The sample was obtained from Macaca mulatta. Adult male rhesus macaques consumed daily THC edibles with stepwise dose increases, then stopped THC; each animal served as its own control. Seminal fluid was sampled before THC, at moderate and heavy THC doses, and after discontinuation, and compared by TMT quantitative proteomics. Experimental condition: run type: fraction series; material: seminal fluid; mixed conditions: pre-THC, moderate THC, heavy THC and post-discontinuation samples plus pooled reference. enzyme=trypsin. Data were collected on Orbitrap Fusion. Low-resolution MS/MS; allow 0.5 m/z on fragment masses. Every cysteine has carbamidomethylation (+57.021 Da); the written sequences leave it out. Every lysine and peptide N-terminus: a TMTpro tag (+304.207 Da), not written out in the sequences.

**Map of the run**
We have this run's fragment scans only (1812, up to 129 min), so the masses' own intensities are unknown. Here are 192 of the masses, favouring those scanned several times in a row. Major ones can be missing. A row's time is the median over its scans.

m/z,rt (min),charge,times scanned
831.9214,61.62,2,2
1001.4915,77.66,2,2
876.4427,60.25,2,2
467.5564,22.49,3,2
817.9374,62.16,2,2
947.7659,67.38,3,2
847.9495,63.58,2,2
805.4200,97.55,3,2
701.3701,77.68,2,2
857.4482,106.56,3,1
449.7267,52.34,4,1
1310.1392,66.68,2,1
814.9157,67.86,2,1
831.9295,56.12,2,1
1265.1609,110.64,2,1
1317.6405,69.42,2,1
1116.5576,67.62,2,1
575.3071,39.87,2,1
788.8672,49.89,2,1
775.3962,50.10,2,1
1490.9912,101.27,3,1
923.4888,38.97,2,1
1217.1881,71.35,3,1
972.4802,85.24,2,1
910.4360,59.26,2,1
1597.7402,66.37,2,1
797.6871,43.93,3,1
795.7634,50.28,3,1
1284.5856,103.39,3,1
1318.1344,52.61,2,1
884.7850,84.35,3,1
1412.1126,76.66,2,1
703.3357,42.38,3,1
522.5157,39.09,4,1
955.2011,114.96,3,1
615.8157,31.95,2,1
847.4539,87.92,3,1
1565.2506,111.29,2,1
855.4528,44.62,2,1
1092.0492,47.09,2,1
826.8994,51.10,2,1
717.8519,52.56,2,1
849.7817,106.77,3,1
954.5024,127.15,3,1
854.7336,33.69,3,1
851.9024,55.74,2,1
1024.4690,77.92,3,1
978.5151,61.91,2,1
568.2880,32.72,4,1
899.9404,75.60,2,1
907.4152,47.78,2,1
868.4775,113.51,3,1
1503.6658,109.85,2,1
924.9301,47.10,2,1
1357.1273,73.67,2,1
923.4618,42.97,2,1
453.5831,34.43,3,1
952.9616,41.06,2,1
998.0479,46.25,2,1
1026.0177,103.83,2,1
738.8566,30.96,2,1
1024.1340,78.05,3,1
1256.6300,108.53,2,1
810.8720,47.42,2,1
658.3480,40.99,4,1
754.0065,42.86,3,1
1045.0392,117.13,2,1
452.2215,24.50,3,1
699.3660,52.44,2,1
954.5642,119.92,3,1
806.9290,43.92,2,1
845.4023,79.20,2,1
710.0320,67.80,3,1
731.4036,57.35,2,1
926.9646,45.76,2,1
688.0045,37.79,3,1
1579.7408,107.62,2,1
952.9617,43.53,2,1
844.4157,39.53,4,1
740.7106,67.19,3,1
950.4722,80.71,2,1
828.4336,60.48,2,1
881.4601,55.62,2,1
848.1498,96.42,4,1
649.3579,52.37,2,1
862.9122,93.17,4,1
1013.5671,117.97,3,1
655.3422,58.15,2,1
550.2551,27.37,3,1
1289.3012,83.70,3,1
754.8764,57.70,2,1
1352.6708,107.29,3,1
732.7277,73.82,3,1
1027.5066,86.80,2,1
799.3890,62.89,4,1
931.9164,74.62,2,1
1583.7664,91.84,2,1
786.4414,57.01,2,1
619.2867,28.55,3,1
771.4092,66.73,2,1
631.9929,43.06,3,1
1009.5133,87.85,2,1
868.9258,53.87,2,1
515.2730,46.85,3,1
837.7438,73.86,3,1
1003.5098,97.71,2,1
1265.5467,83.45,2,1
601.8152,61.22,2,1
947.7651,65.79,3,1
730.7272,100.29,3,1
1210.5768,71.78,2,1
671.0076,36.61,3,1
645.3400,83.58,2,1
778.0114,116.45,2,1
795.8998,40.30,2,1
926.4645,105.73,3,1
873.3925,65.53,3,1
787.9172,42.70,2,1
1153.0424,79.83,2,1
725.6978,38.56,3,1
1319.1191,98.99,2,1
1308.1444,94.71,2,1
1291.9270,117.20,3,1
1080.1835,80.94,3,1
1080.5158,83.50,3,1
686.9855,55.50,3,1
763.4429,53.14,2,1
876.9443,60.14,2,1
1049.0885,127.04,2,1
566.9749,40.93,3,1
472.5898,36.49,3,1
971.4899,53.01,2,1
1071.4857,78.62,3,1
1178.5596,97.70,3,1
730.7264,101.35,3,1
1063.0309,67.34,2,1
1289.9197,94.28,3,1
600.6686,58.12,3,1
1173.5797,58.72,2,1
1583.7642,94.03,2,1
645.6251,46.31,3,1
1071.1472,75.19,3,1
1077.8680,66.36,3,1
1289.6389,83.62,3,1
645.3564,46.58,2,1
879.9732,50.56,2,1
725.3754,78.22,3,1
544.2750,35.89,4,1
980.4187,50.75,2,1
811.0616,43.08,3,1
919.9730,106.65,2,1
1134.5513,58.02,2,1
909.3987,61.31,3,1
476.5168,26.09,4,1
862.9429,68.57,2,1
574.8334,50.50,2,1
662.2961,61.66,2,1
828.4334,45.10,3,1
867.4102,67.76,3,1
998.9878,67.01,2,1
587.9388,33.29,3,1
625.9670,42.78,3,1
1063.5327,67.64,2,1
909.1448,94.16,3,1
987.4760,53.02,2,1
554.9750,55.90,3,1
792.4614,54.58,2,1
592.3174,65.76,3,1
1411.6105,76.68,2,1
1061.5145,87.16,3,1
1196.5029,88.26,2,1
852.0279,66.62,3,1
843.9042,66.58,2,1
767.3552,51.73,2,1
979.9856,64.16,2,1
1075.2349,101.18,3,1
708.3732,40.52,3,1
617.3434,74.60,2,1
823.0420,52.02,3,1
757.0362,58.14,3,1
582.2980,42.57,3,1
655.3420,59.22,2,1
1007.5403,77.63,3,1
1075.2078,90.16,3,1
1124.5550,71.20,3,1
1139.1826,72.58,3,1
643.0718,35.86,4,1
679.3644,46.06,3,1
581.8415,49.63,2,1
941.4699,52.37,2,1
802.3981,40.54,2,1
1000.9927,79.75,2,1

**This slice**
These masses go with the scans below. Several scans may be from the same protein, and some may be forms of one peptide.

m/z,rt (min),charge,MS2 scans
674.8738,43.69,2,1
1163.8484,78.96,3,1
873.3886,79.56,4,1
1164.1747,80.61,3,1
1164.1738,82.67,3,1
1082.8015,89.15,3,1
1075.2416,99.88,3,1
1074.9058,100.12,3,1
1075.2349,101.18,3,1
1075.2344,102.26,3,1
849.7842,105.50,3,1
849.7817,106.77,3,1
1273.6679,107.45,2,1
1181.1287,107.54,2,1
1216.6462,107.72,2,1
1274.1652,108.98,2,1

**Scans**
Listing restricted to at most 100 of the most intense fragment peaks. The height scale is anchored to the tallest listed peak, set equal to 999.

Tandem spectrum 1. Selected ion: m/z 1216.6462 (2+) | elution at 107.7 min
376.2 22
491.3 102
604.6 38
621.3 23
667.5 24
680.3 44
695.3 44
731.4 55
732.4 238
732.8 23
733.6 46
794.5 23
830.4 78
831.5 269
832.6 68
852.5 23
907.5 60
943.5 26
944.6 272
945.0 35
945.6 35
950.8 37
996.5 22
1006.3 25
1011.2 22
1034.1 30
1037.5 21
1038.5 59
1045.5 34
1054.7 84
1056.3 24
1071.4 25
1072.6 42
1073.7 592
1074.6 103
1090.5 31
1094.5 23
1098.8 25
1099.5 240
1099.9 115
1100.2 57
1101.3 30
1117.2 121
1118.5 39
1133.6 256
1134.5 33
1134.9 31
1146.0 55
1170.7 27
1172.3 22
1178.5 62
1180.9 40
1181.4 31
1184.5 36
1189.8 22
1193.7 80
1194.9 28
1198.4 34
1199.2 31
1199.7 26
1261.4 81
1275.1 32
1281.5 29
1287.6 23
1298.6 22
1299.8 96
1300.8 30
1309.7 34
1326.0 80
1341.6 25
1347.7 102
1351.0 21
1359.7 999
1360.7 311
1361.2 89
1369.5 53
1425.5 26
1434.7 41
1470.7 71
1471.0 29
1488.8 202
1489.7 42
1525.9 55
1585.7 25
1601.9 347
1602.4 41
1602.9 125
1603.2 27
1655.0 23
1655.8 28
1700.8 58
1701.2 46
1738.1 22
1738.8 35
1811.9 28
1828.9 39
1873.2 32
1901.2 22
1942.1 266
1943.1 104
First choice: ADLQVLEPEPELVYEDLR (prob. 99%)
Source protein: Polymeric immunoglobulin receptor (PIGR, F6WY82)
Fragment matches:
491.3 → b2
695.3 → y5
732.4 → b4
794.5 → y6
831.5 → b5
832.6 → b5 M+1
907.5 → y7
944.6 → b6
1073.7 → b7
1074.6 → b7 M+1
1133.6 → y9
1134.5 → y9 M+1
1170.7 → b8
1299.8 → b9
1300.8 → b9 M+1
1359.7 → y11
1360.7 → y11 M+1
1470.7 → y12-H2O
1488.8 → y12
1489.7 → y12 M+1
1525.9 → b11
1601.9 → y13
1738.1 → b13
1811.9 → y15-NH3
1828.9 → y15
1901.2 → b14
1942.1 → y16
1943.1 → y16 M+1

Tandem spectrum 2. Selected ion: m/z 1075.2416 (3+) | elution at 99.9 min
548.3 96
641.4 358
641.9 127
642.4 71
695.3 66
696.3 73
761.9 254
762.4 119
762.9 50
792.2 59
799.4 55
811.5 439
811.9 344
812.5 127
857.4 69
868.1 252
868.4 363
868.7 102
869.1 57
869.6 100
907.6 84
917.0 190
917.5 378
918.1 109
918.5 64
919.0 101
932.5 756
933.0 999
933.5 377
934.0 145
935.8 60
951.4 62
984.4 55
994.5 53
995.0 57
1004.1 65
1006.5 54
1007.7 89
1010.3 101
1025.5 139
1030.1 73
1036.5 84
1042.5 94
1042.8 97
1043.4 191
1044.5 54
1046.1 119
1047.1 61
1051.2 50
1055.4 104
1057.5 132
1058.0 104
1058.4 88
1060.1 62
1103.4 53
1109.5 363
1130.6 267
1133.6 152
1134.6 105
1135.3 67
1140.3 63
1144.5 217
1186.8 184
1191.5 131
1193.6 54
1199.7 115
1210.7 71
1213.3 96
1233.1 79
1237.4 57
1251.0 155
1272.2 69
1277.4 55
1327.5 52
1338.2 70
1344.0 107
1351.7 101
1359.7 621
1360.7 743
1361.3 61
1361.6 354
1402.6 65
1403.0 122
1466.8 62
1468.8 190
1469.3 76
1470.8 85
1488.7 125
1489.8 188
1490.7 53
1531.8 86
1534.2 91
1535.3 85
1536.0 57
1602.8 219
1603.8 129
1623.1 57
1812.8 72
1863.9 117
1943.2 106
First choice: DEKNADLQVLEPEPELVYEDLR at M+1 (prob. 55%); DEKNADLQ[Deamidated]VLEPEPELVYEDLR (prob. 15%)
Source protein: Polymeric immunoglobulin receptor (PIGR, F6WY82), if the peptide is right
Fragment matches (top candidate):
548.3 → b4 2+
641.4 → b6 2+
695.3 → y5
761.9 → b8 2+
811.5 → b9 2+
868.4 → b10 2+
907.6 → y7
933.0 → b11 2+
1036.5 → y8
1133.6 → y9
1134.6 → y9 M+1
1359.7 → y11
1488.7 → y12
1863.9 → b11
1943.2 → b12-H2O

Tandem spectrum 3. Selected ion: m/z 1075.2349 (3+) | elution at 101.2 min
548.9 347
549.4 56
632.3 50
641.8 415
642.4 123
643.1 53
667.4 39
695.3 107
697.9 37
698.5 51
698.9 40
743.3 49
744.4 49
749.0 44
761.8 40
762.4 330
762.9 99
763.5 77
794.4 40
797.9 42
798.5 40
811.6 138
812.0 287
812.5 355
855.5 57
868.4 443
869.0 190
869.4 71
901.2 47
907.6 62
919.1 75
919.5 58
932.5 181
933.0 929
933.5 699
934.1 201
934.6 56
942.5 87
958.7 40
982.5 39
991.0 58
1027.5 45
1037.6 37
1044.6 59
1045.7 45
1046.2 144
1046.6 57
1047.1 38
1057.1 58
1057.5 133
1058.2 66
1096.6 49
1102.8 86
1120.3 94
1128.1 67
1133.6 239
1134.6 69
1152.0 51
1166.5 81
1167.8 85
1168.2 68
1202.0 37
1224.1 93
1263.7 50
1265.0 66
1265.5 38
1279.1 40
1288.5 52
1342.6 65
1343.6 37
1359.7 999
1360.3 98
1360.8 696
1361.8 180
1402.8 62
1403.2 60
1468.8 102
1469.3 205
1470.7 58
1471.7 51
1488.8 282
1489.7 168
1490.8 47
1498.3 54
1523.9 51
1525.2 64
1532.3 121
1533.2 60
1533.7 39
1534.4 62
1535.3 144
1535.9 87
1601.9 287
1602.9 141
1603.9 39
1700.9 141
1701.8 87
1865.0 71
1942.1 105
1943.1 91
Compared with scan 1, the neutral mass is about 791.41 Da heavier. Recurring here: that scan's y5, y6, y7, y9, y11, y12, y13 and y16. Shifted by that mass: that scan's b4 to 1523.9 (b8 here), b7 to 1865.0 (b11 here).
First choice: DEKN[Deamidated]ADLQVLEPEPELVYEDLR (prob. 98%)
Source protein: Polymeric immunoglobulin receptor (PIGR, F6WY82)
Fragment matches:
548.9 → b4 2+
549.4 → b2
641.8 → b6 2+
695.3 → y5
698.5 → b7 2+
762.4 → b8 2+
794.4 → y6
812.0 → b9 2+
868.4 → b10 2+
907.6 → y7
933.0 → b11 2+
1046.2 → b13 2+
1096.6 → b4
1133.6 → y9
1134.6 → y9 M+1
1167.8 → b5
1342.6 → y11-NH3
1343.6 → y11-NH3 M+1
1359.7 → y11
1468.8 → b20 2+
1470.7 → y12-H2O
1488.8 → y12
1489.7 → y12 M+1
1523.9 → b8
1601.9 → y13
1602.9 → y13 M+1
1700.9 → y14
1701.8 → y14 M+1
1865.0 → b11
1942.1 → y16
1943.1 → y16 M+1

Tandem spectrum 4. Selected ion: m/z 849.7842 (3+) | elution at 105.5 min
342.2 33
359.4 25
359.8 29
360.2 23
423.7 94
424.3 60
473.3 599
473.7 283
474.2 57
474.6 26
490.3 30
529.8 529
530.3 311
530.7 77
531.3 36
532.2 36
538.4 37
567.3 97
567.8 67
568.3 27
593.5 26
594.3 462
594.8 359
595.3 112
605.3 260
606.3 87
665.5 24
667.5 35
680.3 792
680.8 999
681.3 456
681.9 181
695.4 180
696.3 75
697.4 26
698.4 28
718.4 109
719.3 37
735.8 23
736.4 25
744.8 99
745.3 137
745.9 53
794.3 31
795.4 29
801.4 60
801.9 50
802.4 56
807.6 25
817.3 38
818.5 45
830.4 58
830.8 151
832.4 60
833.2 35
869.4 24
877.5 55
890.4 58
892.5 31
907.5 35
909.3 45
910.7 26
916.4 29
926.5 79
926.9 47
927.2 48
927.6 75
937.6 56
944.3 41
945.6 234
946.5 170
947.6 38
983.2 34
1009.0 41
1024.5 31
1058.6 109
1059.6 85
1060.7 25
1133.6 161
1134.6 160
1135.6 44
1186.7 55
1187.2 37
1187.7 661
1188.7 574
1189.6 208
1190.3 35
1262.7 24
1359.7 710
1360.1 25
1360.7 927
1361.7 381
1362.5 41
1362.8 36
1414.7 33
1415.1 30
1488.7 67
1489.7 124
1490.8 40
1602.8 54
First choice: NADLQVLEPEPELVYEDLR at M+1 (prob. 95%)
Source protein: Polymeric immunoglobulin receptor (PIGR, F6WY82)
Fragment matches:
423.7 → b5 2+
473.3 → b2-NH3 or b6 2+
490.3 → b2
529.8 → b7 2+
532.2 → y4
567.3 → y9 2+
594.3 → b8 2+
605.3 → b3
606.3 → b3 M+1
680.8 → y11 2+
695.4 → y5
696.3 → y5 M+1
718.4 → b4
719.3 → b4 M+1
745.3 → y12 2+
794.3 → y6
801.4 → y13 2+
907.5 → y7
945.6 → b6
946.5 → b6 M+1
1058.6 → b7
1059.6 → b7 M+1
1133.6 → y9
1186.7 → b18 2+
1187.7 → b8
1188.7 → b8 M+1
1262.7 → y10
1359.7 → y11
1488.7 → y12

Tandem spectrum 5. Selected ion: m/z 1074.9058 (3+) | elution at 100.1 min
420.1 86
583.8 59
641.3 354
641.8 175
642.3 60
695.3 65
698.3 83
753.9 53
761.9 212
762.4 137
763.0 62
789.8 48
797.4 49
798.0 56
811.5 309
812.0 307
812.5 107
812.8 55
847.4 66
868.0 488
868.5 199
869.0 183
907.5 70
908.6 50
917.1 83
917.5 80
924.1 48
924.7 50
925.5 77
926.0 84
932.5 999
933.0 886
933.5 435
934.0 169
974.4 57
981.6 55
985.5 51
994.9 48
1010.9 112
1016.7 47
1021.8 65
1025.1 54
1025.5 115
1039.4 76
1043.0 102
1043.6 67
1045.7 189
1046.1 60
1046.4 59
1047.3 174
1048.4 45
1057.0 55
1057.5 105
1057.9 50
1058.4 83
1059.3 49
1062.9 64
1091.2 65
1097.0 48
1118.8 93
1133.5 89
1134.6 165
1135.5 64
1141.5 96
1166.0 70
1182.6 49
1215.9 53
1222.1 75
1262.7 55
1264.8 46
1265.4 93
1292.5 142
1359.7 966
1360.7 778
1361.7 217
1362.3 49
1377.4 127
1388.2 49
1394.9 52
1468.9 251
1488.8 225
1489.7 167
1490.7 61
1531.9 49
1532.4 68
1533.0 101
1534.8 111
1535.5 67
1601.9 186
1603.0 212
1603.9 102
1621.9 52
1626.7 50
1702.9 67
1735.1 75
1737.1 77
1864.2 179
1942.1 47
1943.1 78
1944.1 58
Relative to scan 3, this peptide measures about 0.99 Da lighter. Shared peaks include scan 3's b13 2+, y5, y7, y9, y11, y12, y13 and y16.
First choice: DEKNADLQVLEPEPELVYEDLR (prob. 99%)
Source protein: Polymeric immunoglobulin receptor (PIGR, F6WY82)
Fragment matches:
420.1 → b1
641.3 → b6 2+
695.3 → y5
698.3 → b7 2+
761.9 → b8 2+
811.5 → b9 2+
868.0 → b10 2+
907.5 → y7
908.6 → y7 M+1
932.5 → b11 2+
981.6 → b3
1045.7 → b13 2+
1133.5 → y9
1262.7 → y10
1359.7 → y11
1360.7 → y11 M+1
1394.9 → b7
1488.8 → y12
1489.7 → y12 M+1
1601.9 → y13
1603.0 → y13 M+1
1621.9 → b9
1735.1 → b10
1864.2 → b11
1942.1 → y16

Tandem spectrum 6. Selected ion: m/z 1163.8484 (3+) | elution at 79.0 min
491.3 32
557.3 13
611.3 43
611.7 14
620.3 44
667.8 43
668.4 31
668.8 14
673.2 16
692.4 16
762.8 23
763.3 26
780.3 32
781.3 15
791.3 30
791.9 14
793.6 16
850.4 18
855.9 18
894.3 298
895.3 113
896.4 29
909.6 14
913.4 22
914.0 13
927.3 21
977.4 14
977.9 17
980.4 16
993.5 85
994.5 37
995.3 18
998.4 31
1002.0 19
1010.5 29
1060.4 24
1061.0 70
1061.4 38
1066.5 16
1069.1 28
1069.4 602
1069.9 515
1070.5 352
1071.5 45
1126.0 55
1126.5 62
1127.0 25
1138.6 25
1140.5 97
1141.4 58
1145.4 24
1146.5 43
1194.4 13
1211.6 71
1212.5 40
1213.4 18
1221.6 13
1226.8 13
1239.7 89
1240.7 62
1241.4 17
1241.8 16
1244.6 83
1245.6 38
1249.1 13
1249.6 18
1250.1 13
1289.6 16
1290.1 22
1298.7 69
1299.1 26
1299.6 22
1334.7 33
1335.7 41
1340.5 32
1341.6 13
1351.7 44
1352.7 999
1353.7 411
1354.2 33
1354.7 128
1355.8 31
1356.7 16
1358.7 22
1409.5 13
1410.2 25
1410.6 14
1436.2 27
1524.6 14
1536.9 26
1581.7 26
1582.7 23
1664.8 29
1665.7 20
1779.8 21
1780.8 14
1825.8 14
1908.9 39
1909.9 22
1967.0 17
First choice: WSNTGCQTLPSQDEGPSEAFVNCDENSR (prob. 99%)
Source protein: Polymeric immunoglobulin receptor (PIGR, F6WY82)
Fragment matches:
491.3 → b1
620.3 → y5
762.8 → y13 2+
763.3 → y6-NH3
780.3 → y6
781.3 → y6 M+1
791.3 → y14 2+
894.3 → y7
895.3 → y7 M+1
913.4 → y16 2+
993.5 → y8
994.5 → y8 M+1
1010.5 → b6
1069.4 → y19 2+
1126.0 → y20 2+
1138.6 → b7
1140.5 → y9
1141.4 → y9 M+1
1239.7 → b8
1298.7 → b21 2+
1334.7 → b9-H2O
1335.7 → b9-NH3
1340.5 → y11
1341.6 → y11 M+1
1352.7 → b9
1353.7 → b9 M+1
1536.9 → b11
1581.7 → y14
1582.7 → y14 M+1
1664.8 → b12
1665.7 → b12 M+1
1779.8 → b13
1780.8 → b13 M+1
1825.8 → y16
1908.9 → b14
1909.9 → b14 M+1

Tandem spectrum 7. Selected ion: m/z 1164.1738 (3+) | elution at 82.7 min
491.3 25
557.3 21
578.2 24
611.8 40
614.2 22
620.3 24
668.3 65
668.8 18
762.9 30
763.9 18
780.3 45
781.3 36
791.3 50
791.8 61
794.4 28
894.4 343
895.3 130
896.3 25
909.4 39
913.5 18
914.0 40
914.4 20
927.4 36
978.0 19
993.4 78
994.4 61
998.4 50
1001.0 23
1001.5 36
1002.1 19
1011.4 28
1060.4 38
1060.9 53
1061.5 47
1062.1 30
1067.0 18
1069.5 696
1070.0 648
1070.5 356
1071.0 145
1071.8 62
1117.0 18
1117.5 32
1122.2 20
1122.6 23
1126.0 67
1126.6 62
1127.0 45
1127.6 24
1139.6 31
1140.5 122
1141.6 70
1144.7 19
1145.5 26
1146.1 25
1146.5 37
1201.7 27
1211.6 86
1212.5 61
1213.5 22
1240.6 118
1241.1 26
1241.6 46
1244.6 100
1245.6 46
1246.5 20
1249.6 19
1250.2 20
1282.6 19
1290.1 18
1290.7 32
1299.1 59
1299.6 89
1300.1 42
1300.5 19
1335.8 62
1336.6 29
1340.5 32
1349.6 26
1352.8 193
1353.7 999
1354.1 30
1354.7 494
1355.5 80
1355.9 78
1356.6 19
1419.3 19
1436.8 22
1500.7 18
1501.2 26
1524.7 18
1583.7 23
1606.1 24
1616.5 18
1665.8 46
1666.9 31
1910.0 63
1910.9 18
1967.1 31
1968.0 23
Against scan 6, the neutral mass is about 0.98 Da heavier. Recurring here: scan 6's y6, y7, y8, y9, y13 2+, y14 2+, y19 2+ and y20 2+.
First choice: WSN[Deamidated]TGCQTLPSQDEGPSEAFVNCDENSR (prob. 80%); WSNTGCQ[Deamidated]TLPSQDEGPSEAFVNCDENSR (prob. 10%)
Source protein: Polymeric immunoglobulin receptor (PIGR, F6WY82)
Fragment matches (top candidate):
491.3 → b1
620.3 → y5
762.9 → y13 2+
780.3 → y6
791.3 → y14 2+
794.4 → b4
894.4 → y7
895.3 → y7 M+1
993.4 → y8
1011.4 → b6
1069.5 → y19 2+
1126.0 → y20 2+
1139.6 → b7
1140.5 → y9
1141.6 → y9 M+1
1211.6 → y10
1212.5 → y10 M+1
1240.6 → b8 or y22 2+
1299.1 → b21 2+
1335.8 → b9-H2O
1353.7 → b9
1524.7 → y13
1665.8 → b12
1666.9 → b12 M+1
1910.0 → b14
1910.9 → b14 M+1

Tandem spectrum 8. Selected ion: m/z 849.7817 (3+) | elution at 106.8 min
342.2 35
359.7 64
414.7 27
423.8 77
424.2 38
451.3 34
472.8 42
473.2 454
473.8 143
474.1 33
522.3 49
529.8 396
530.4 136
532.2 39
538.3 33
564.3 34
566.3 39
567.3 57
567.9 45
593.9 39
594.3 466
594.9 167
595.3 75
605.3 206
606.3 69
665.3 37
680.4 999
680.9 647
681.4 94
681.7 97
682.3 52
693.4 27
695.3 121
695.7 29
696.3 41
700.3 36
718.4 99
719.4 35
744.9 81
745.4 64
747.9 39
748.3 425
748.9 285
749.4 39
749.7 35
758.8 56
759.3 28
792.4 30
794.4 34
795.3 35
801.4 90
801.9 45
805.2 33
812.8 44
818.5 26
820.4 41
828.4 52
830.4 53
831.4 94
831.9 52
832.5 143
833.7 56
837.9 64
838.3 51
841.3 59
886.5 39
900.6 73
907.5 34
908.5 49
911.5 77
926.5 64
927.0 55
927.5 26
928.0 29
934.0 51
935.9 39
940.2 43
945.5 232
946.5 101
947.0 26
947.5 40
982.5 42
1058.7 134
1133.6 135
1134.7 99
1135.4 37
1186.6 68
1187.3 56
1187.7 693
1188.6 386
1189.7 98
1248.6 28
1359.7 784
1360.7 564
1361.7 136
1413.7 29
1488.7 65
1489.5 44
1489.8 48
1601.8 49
First choice: NADLQVLEPEPELVYEDLR at M+1 (prob. 99%)
Source protein: Polymeric immunoglobulin receptor (PIGR, F6WY82)
Fragment matches:
473.2 → b2-NH3 or b6 2+
529.8 → b7 2+
532.2 → y4
567.3 → y9 2+
594.3 → b8 2+
605.3 → b3
606.3 → b3 M+1
680.4 → y11 2+
695.3 → y5
718.4 → b4
719.4 → b4 M+1
744.9 → y12 2+
794.4 → y6
801.4 → y13 2+
820.4 → b12 2+
907.5 → y7
926.5 → b14 2+
945.5 → b6
946.5 → b6 M+1
1058.7 → b7
1133.6 → y9
1134.7 → y9 M+1
1186.6 → b18 2+
1187.7 → b8
1188.6 → b8 M+1
1359.7 → y11
1360.7 → y11 M+1
1413.7 → b10
1488.7 → y12
1489.5 → y12 M+1
1601.8 → y13

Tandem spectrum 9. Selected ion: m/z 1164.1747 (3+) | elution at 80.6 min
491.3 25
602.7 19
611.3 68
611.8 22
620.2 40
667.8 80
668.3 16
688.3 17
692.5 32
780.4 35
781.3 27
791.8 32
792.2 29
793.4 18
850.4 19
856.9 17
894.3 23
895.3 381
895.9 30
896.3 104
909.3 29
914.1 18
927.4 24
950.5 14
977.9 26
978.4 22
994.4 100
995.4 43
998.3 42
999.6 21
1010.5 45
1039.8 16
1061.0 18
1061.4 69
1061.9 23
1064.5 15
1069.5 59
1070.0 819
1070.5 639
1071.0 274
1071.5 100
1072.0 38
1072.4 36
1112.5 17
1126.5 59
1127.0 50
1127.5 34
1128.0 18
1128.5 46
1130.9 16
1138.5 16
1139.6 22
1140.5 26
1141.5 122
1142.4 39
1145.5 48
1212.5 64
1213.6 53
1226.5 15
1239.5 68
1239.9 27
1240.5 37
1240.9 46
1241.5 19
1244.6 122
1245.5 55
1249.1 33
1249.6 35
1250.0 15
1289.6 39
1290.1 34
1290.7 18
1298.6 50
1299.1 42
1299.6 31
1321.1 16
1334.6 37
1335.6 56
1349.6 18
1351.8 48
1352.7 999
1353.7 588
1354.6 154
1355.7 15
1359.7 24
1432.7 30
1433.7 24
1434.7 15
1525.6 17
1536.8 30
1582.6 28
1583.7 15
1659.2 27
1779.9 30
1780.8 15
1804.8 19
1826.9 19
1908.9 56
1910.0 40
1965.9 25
Relative to scan 6, this peptide measures about 0.98 Da heavier. Shared peaks include scan 6's b8, b9, b11, b13, b14, b21 2+, y14 2+ and y20 2+.
First choice: WSNTGCQTLPSQDEGPSEAFVNCDEN[Deamidated]SR (prob. 55%); WSNTGCQTLPSQDEGPSEAFVN[Deamidated]CDENSR (prob. 35%)
Source protein: Polymeric immunoglobulin receptor (PIGR, F6WY82)
Fragment matches (top candidate):
491.3 → b1
692.5 → b3
791.8 → y14 2+
895.3 → y7
977.9 → y17 2+
994.4 → y8
995.4 → y8 M+1
1010.5 → b6
1070.0 → y19 2+
1126.5 → y20 2+
1138.5 → b7
1141.5 → y9
1142.4 → y9 M+1
1212.5 → y10
1213.6 → y10 M+1
1239.5 → b8
1249.1 → b20 2+
1289.6 → b21-H2O 2+
1298.6 → b21 2+
1334.6 → b9-H2O
1352.7 → b9
1353.7 → b9 M+1
1432.7 → b10-NH3
1433.7 → b10-NH3 M+1
1536.8 → b11
1582.6 → y14
1583.7 → y14 M+1
1779.9 → b13
1780.8 → b13 M+1
1908.9 → b14
1910.0 → b14 M+1
1965.9 → b15

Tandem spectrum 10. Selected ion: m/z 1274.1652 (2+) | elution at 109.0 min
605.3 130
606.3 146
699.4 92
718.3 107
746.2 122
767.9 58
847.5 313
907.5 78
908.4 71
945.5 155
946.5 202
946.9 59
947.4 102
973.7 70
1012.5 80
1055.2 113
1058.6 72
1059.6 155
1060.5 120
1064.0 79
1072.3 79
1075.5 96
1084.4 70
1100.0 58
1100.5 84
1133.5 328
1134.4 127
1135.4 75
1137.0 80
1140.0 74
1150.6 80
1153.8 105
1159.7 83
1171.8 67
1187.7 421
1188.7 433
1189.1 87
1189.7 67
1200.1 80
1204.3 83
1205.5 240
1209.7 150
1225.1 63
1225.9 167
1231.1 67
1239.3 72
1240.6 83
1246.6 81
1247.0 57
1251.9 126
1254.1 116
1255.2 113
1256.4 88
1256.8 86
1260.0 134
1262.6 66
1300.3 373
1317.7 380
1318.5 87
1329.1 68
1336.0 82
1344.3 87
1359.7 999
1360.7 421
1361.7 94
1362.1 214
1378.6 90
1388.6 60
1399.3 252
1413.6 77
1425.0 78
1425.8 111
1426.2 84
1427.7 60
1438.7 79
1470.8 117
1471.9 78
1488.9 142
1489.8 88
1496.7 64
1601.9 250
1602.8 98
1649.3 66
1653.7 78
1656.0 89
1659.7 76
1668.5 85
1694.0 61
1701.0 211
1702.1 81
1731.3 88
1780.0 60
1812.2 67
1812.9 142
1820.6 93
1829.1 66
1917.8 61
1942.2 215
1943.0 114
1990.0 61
Compared with scan 3, the neutral mass is about 676.37 Da lighter. The peaks in common include scan 3's y7, y9, y11, y12, y13 and y14. Shifted by that mass: that scan's b8 to 847.5 (b5 here), b11 to 1188.7 (b8 here).
First choice: NADLQ[Deamidated]VLEPEPELVYEDLR (prob. 70%); N[Deamidated]ADLQVLEPEPELVYEDLR (prob. 25%); NADLQVLEPEPELVYEDLR at M+1 (prob. 5%)
Source protein: Polymeric immunoglobulin receptor (PIGR, F6WY82)
Fragment matches (top candidate):
605.3 → b3
718.3 → b4
847.5 → b5
907.5 → y7
946.5 → b6
1059.6 → b7
1060.5 → b7 M+1
1133.5 → y9
1134.4 → y9 M+1
1188.7 → b8
1262.6 → y10
1359.7 → y11
1360.7 → y11 M+1
1488.9 → y12
1489.8 → y12 M+1
1601.9 → y13
1602.8 → y13 M+1
1701.0 → y14
1702.1 → y14 M+1
1812.9 → y15-NH3
1943.0 → y16

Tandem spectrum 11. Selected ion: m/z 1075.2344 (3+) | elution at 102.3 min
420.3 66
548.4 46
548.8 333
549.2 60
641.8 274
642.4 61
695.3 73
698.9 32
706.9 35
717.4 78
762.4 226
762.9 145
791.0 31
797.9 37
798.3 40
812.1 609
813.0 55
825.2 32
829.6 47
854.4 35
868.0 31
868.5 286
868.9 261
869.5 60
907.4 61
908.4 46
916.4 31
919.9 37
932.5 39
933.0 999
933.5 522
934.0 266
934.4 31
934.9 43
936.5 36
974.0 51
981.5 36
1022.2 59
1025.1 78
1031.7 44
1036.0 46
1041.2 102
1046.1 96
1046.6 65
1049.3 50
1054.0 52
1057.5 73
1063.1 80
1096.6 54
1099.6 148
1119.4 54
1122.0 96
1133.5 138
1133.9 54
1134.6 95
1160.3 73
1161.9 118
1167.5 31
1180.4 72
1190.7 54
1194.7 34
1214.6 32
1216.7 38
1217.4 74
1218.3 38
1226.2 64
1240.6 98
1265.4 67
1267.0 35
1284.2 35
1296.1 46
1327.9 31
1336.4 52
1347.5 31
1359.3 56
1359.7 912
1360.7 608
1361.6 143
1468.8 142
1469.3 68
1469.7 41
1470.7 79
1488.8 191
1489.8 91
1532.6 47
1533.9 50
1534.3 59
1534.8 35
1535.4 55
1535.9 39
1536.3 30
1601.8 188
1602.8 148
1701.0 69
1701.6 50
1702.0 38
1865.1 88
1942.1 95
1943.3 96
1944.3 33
The same precursor as scan 3. Recurring here: that scan's y5, y7, y9, y11, y12, y13, y14 and y16.
First choice: DEKN[Deamidated]ADLQVLEPEPELVYEDLR (prob. 98%)
Source protein: Polymeric immunoglobulin receptor (PIGR, F6WY82)
Fragment matches:
420.3 → b1
548.8 → b4 2+
549.2 → b2
641.8 → b6 2+
695.3 → y5
762.4 → b8 2+
812.1 → b9 2+
868.5 → b10 2+
907.4 → y7
908.4 → y7 M+1
933.0 → b11 2+
1046.1 → b13 2+
1096.6 → b4
1122.0 → y19 2+
1133.5 → y9
1265.4 → b17 2+
1359.7 → y11
1360.7 → y11 M+1
1468.8 → b20 2+
1488.8 → y12
1489.8 → y12 M+1
1601.8 → y13
1602.8 → y13 M+1
1701.0 → y14
1865.1 → b11
1942.1 → y16
1943.3 → y16 M+1

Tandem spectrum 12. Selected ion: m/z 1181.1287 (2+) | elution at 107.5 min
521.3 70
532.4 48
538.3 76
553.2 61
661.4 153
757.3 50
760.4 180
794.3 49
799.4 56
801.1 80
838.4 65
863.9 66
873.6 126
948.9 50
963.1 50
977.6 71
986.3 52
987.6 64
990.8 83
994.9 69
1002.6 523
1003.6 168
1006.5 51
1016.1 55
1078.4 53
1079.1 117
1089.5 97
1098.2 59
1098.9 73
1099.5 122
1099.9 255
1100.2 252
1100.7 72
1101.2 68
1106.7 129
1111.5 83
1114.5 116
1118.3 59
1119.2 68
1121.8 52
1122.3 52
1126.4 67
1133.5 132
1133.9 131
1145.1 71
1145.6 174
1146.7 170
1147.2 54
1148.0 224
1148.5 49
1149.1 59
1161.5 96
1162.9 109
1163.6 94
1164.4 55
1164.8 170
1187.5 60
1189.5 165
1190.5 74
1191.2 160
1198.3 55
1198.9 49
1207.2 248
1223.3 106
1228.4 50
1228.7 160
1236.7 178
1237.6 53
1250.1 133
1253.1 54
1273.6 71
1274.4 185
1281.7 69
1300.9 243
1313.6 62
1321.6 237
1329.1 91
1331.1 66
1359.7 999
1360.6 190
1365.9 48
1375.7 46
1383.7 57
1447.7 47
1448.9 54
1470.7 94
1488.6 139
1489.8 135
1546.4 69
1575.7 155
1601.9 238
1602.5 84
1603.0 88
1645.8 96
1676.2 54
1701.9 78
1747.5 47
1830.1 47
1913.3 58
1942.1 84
Relative to scan 1, this peptide measures about 71.03 Da lighter. Shared peaks include that scan's y6, y9, y11, y12, y13 and y16. Shifted by that mass: scan 1's b4 to 661.4 (b3 here), b5 to 760.4 (b4 here), b6 to 873.6 (b5 here), b7 to 1002.6 (b6 here), b8 to 1099.5 (b7 here).
First choice: DLQVLEPEPELVYEDLR (prob. 99%)
Source protein: Polymeric immunoglobulin receptor (PIGR, F6WY82)
Fragment matches:
532.4 → y4
661.4 → b3
760.4 → b4
794.3 → y6
873.6 → b5
1002.6 → b6
1003.6 → b6 M+1
1099.5 → b7
1133.5 → y9
1228.7 → b8
1359.7 → y11
1360.6 → y11 M+1
1470.7 → y12-H2O
1488.6 → y12
1601.9 → y13
1830.1 → b13
1942.1 → y16

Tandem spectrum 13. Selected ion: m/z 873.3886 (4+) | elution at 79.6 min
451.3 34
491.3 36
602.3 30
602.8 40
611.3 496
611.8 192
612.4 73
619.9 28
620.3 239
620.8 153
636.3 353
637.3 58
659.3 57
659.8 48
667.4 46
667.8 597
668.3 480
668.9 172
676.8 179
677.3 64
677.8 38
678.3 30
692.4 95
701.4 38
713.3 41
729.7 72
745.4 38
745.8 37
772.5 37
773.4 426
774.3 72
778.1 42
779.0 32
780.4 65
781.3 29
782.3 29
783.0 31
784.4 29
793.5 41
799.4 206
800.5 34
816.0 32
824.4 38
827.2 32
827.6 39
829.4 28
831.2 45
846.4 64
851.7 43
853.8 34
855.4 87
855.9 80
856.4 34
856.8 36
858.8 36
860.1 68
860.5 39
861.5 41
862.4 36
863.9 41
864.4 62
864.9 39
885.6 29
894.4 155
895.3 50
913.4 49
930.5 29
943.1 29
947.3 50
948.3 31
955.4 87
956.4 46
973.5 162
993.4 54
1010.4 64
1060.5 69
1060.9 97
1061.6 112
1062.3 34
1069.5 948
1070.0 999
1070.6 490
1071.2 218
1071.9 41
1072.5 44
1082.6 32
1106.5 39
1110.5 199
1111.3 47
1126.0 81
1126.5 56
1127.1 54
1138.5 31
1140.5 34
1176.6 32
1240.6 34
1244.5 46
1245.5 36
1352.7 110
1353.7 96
First choice: WSNTGCQTLPSQDEGPSEAFVNCDENSR at M+1 (prob. 95%)
Source protein: Polymeric immunoglobulin receptor (PIGR, F6WY82)
Fragment matches:
491.3 → b1
620.3 → y5
676.8 → b9 2+
692.4 → b3
780.4 → y6
781.3 → y6 M+1
793.5 → b4
855.9 → y15 2+
894.4 → y7
895.3 → y7 M+1
955.4 → b14 2+
1010.4 → b6
1060.9 → y19-NH3 2+ or y19-H2O 2+
1069.5 → y19 2+
1126.0 → y20 2+
1138.5 → b7
1140.5 → y9
1352.7 → b9
1353.7 → b9 M+1

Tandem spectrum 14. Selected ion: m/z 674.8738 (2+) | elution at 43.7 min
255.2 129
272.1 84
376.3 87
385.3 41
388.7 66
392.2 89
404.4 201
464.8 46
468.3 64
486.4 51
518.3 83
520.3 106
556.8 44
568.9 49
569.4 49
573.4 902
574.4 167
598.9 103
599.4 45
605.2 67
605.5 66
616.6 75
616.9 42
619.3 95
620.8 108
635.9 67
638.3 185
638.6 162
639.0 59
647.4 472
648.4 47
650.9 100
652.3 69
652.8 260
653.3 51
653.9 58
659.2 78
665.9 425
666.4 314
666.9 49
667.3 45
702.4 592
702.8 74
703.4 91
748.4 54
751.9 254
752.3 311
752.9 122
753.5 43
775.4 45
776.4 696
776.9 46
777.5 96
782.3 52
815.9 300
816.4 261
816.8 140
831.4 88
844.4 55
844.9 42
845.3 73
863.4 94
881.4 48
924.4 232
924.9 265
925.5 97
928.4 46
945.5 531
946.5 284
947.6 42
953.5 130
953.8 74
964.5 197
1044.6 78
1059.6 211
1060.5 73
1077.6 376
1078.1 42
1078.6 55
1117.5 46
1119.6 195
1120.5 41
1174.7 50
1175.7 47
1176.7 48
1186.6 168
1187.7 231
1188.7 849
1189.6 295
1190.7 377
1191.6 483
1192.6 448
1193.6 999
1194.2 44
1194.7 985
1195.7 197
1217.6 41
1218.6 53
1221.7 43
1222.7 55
First choice: VNEESTIPR (prob. 99%)
Source protein: Polymeric immunoglobulin receptor (PIGR, F6WY82)
Fragment matches:
255.2 → y2-NH3
272.1 → y2
376.3 → a1
385.3 → y3
404.4 → b1
468.3 → y4-H2O
486.4 → y4
518.3 → b2
573.4 → y5
574.4 → y5 M+1
619.3 → a3
647.4 → b3
648.4 → b3 M+1
665.9 → precursor-H2O 2+
702.4 → y6
776.4 → b4
831.4 → y7
863.4 → b5
928.4 → y8-NH3
945.5 → y8
964.5 → b6
1059.6 → b7-H2O
1077.6 → b7
1174.7 → b8

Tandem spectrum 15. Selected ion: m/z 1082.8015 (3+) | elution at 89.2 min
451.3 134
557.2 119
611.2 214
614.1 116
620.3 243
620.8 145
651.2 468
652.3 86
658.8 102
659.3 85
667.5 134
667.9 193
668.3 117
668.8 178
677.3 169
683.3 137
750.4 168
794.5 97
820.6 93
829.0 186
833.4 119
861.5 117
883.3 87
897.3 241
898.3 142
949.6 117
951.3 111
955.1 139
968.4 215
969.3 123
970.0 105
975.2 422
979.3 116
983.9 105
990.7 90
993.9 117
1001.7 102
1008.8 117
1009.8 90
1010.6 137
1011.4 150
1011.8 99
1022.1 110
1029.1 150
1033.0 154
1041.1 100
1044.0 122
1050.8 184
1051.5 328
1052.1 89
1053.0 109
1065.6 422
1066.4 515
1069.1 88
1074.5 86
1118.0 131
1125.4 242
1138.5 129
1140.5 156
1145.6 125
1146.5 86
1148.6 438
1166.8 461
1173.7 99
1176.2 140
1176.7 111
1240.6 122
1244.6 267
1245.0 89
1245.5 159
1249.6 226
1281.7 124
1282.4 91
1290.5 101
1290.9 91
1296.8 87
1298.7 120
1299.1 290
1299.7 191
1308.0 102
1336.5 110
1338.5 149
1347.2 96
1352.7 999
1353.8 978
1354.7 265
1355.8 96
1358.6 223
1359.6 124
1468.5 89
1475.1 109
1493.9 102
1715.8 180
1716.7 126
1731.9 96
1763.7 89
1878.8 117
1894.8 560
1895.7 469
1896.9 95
Relative to scan 6, this peptide measures about 243.14 Da lighter. Shared peaks include that scan's b6, b7, b9 and b21 2+. Moved by the same mass: that scan's y7 to 651.2 (y5 here), y8 to 750.4 (y6 here), y9 to 897.3 (y7 here), y14 to 1338.5 (y12 here).
First choice: WSNTGCQTLPSQDEGPSEAFVNCDEN (prob. 90%)
Source protein: Polymeric immunoglobulin receptor (PIGR, F6WY82)
Fragment matches:
651.2 → y5
652.3 → y5 M+1
750.4 → y6
833.4 → b5-NH3
897.3 → y7
898.3 → y7 M+1
955.1 → b14 2+
968.4 → y8
969.3 → y8 M+1
1010.6 → b6
1066.4 → b17-H2O 2+
1138.5 → b7
1140.5 → b18 2+
1166.8 → b19-H2O 2+
1299.1 → b21 2+
1338.5 → y12
1352.7 → b9
1353.8 → b9 M+1
1894.8 → y17
1895.7 → y17 M+1

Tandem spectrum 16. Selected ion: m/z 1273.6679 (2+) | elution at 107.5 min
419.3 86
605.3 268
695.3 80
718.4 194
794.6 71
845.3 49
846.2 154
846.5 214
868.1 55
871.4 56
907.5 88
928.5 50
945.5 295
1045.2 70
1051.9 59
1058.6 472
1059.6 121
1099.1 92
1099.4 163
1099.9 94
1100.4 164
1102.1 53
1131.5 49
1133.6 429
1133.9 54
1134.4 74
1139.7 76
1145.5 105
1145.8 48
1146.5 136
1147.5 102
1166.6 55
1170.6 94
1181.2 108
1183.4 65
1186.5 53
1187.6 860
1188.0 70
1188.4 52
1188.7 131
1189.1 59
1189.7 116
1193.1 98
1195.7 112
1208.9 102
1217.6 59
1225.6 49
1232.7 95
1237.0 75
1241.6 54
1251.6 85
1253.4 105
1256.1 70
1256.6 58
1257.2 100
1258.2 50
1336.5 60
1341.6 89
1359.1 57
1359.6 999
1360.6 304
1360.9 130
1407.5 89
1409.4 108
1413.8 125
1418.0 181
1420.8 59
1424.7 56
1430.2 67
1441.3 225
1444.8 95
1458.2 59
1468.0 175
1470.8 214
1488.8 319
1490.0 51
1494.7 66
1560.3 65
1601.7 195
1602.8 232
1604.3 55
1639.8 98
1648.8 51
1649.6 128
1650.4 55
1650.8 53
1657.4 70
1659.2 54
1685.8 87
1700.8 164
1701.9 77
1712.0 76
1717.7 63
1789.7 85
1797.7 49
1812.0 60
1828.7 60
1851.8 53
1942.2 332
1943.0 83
Compared with scan 1, the neutral mass is about 114.04 Da heavier. Shared peaks include that scan's y5, y7, y9, y11, y12, y13 and y16. Shifted by that mass: that scan's b2 to 605.3 (b3 here), b4 to 846.5 (b5 here), b5 to 945.5 (b6 here), b6 to 1058.6 (b7 here), b7 to 1187.6 (b8 here).
First choice: NADLQVLEPEPELVYEDLR (prob. 99%)
Source protein: Polymeric immunoglobulin receptor (PIGR, F6WY82)
Fragment matches:
419.3 → b1
605.3 → b3
695.3 → y5
718.4 → b4
846.5 → b5
907.5 → y7
928.5 → b6-NH3
945.5 → b6
1058.6 → b7
1059.6 → b7 M+1
1133.6 → y9
1170.6 → b8-NH3
1187.6 → b8
1341.6 → y11-H2O
1359.6 → y11
1360.6 → y11 M+1
1413.8 → b10
1470.8 → y12-H2O
1488.8 → y12
1601.7 → y13
1602.8 → y13 M+1
1639.8 → b12
1700.8 → y14
1701.9 → y14 M+1
1942.2 → y16

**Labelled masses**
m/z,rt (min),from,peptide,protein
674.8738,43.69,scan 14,VNEESTIPR,PIGR
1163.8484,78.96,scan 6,WSNTGCQTLPSQDEGPSEAFVNCDENSR,PIGR
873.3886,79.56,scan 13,WSNTGCQTLPSQDEGPSEAFVNCDENSR at M+1,PIGR
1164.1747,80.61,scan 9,WSNTGCQTLPSQDEGPSEAFVNCDEN[Deamidated]SR (site uncertain),PIGR
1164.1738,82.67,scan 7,WSN[Deamidated]TGCQTLPSQDEGPSEAFVNCDENSR (site uncertain),PIGR
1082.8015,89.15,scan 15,WSNTGCQTLPSQDEGPSEAFVNCDEN,PIGR
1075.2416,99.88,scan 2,DEKNADLQVLEPEPELVYEDLR at M+1 (uncertain),"PIGR, if the peptide is right"
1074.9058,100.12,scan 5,DEKNADLQVLEPEPELVYEDLR,PIGR
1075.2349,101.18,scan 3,DEKN[Deamidated]ADLQVLEPEPELVYEDLR,PIGR
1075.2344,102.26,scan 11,DEKN[Deamidated]ADLQVLEPEPELVYEDLR,PIGR
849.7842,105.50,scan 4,NADLQVLEPEPELVYEDLR at M+1,PIGR
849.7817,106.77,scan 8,NADLQVLEPEPELVYEDLR at M+1,PIGR
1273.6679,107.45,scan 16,NADLQVLEPEPELVYEDLR,PIGR
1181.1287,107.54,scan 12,DLQVLEPEPELVYEDLR,PIGR
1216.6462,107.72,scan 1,ADLQVLEPEPELVYEDLR,PIGR
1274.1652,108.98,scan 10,NADLQ[Deamidated]VLEPEPELVYEDLR (modification uncertain),PIGR

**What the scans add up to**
- Scans 1, 3, 4, 5, 6, 7, 8, 9, 10, 11, 12, 13, 14, 15 and 16: 7 peptides of Polymeric immunoglobulin receptor (PIGR, F6WY82). These scans cover residues 229-250, 346-354 and 498-525 of its 764 residues. Scan 2 may belong here too.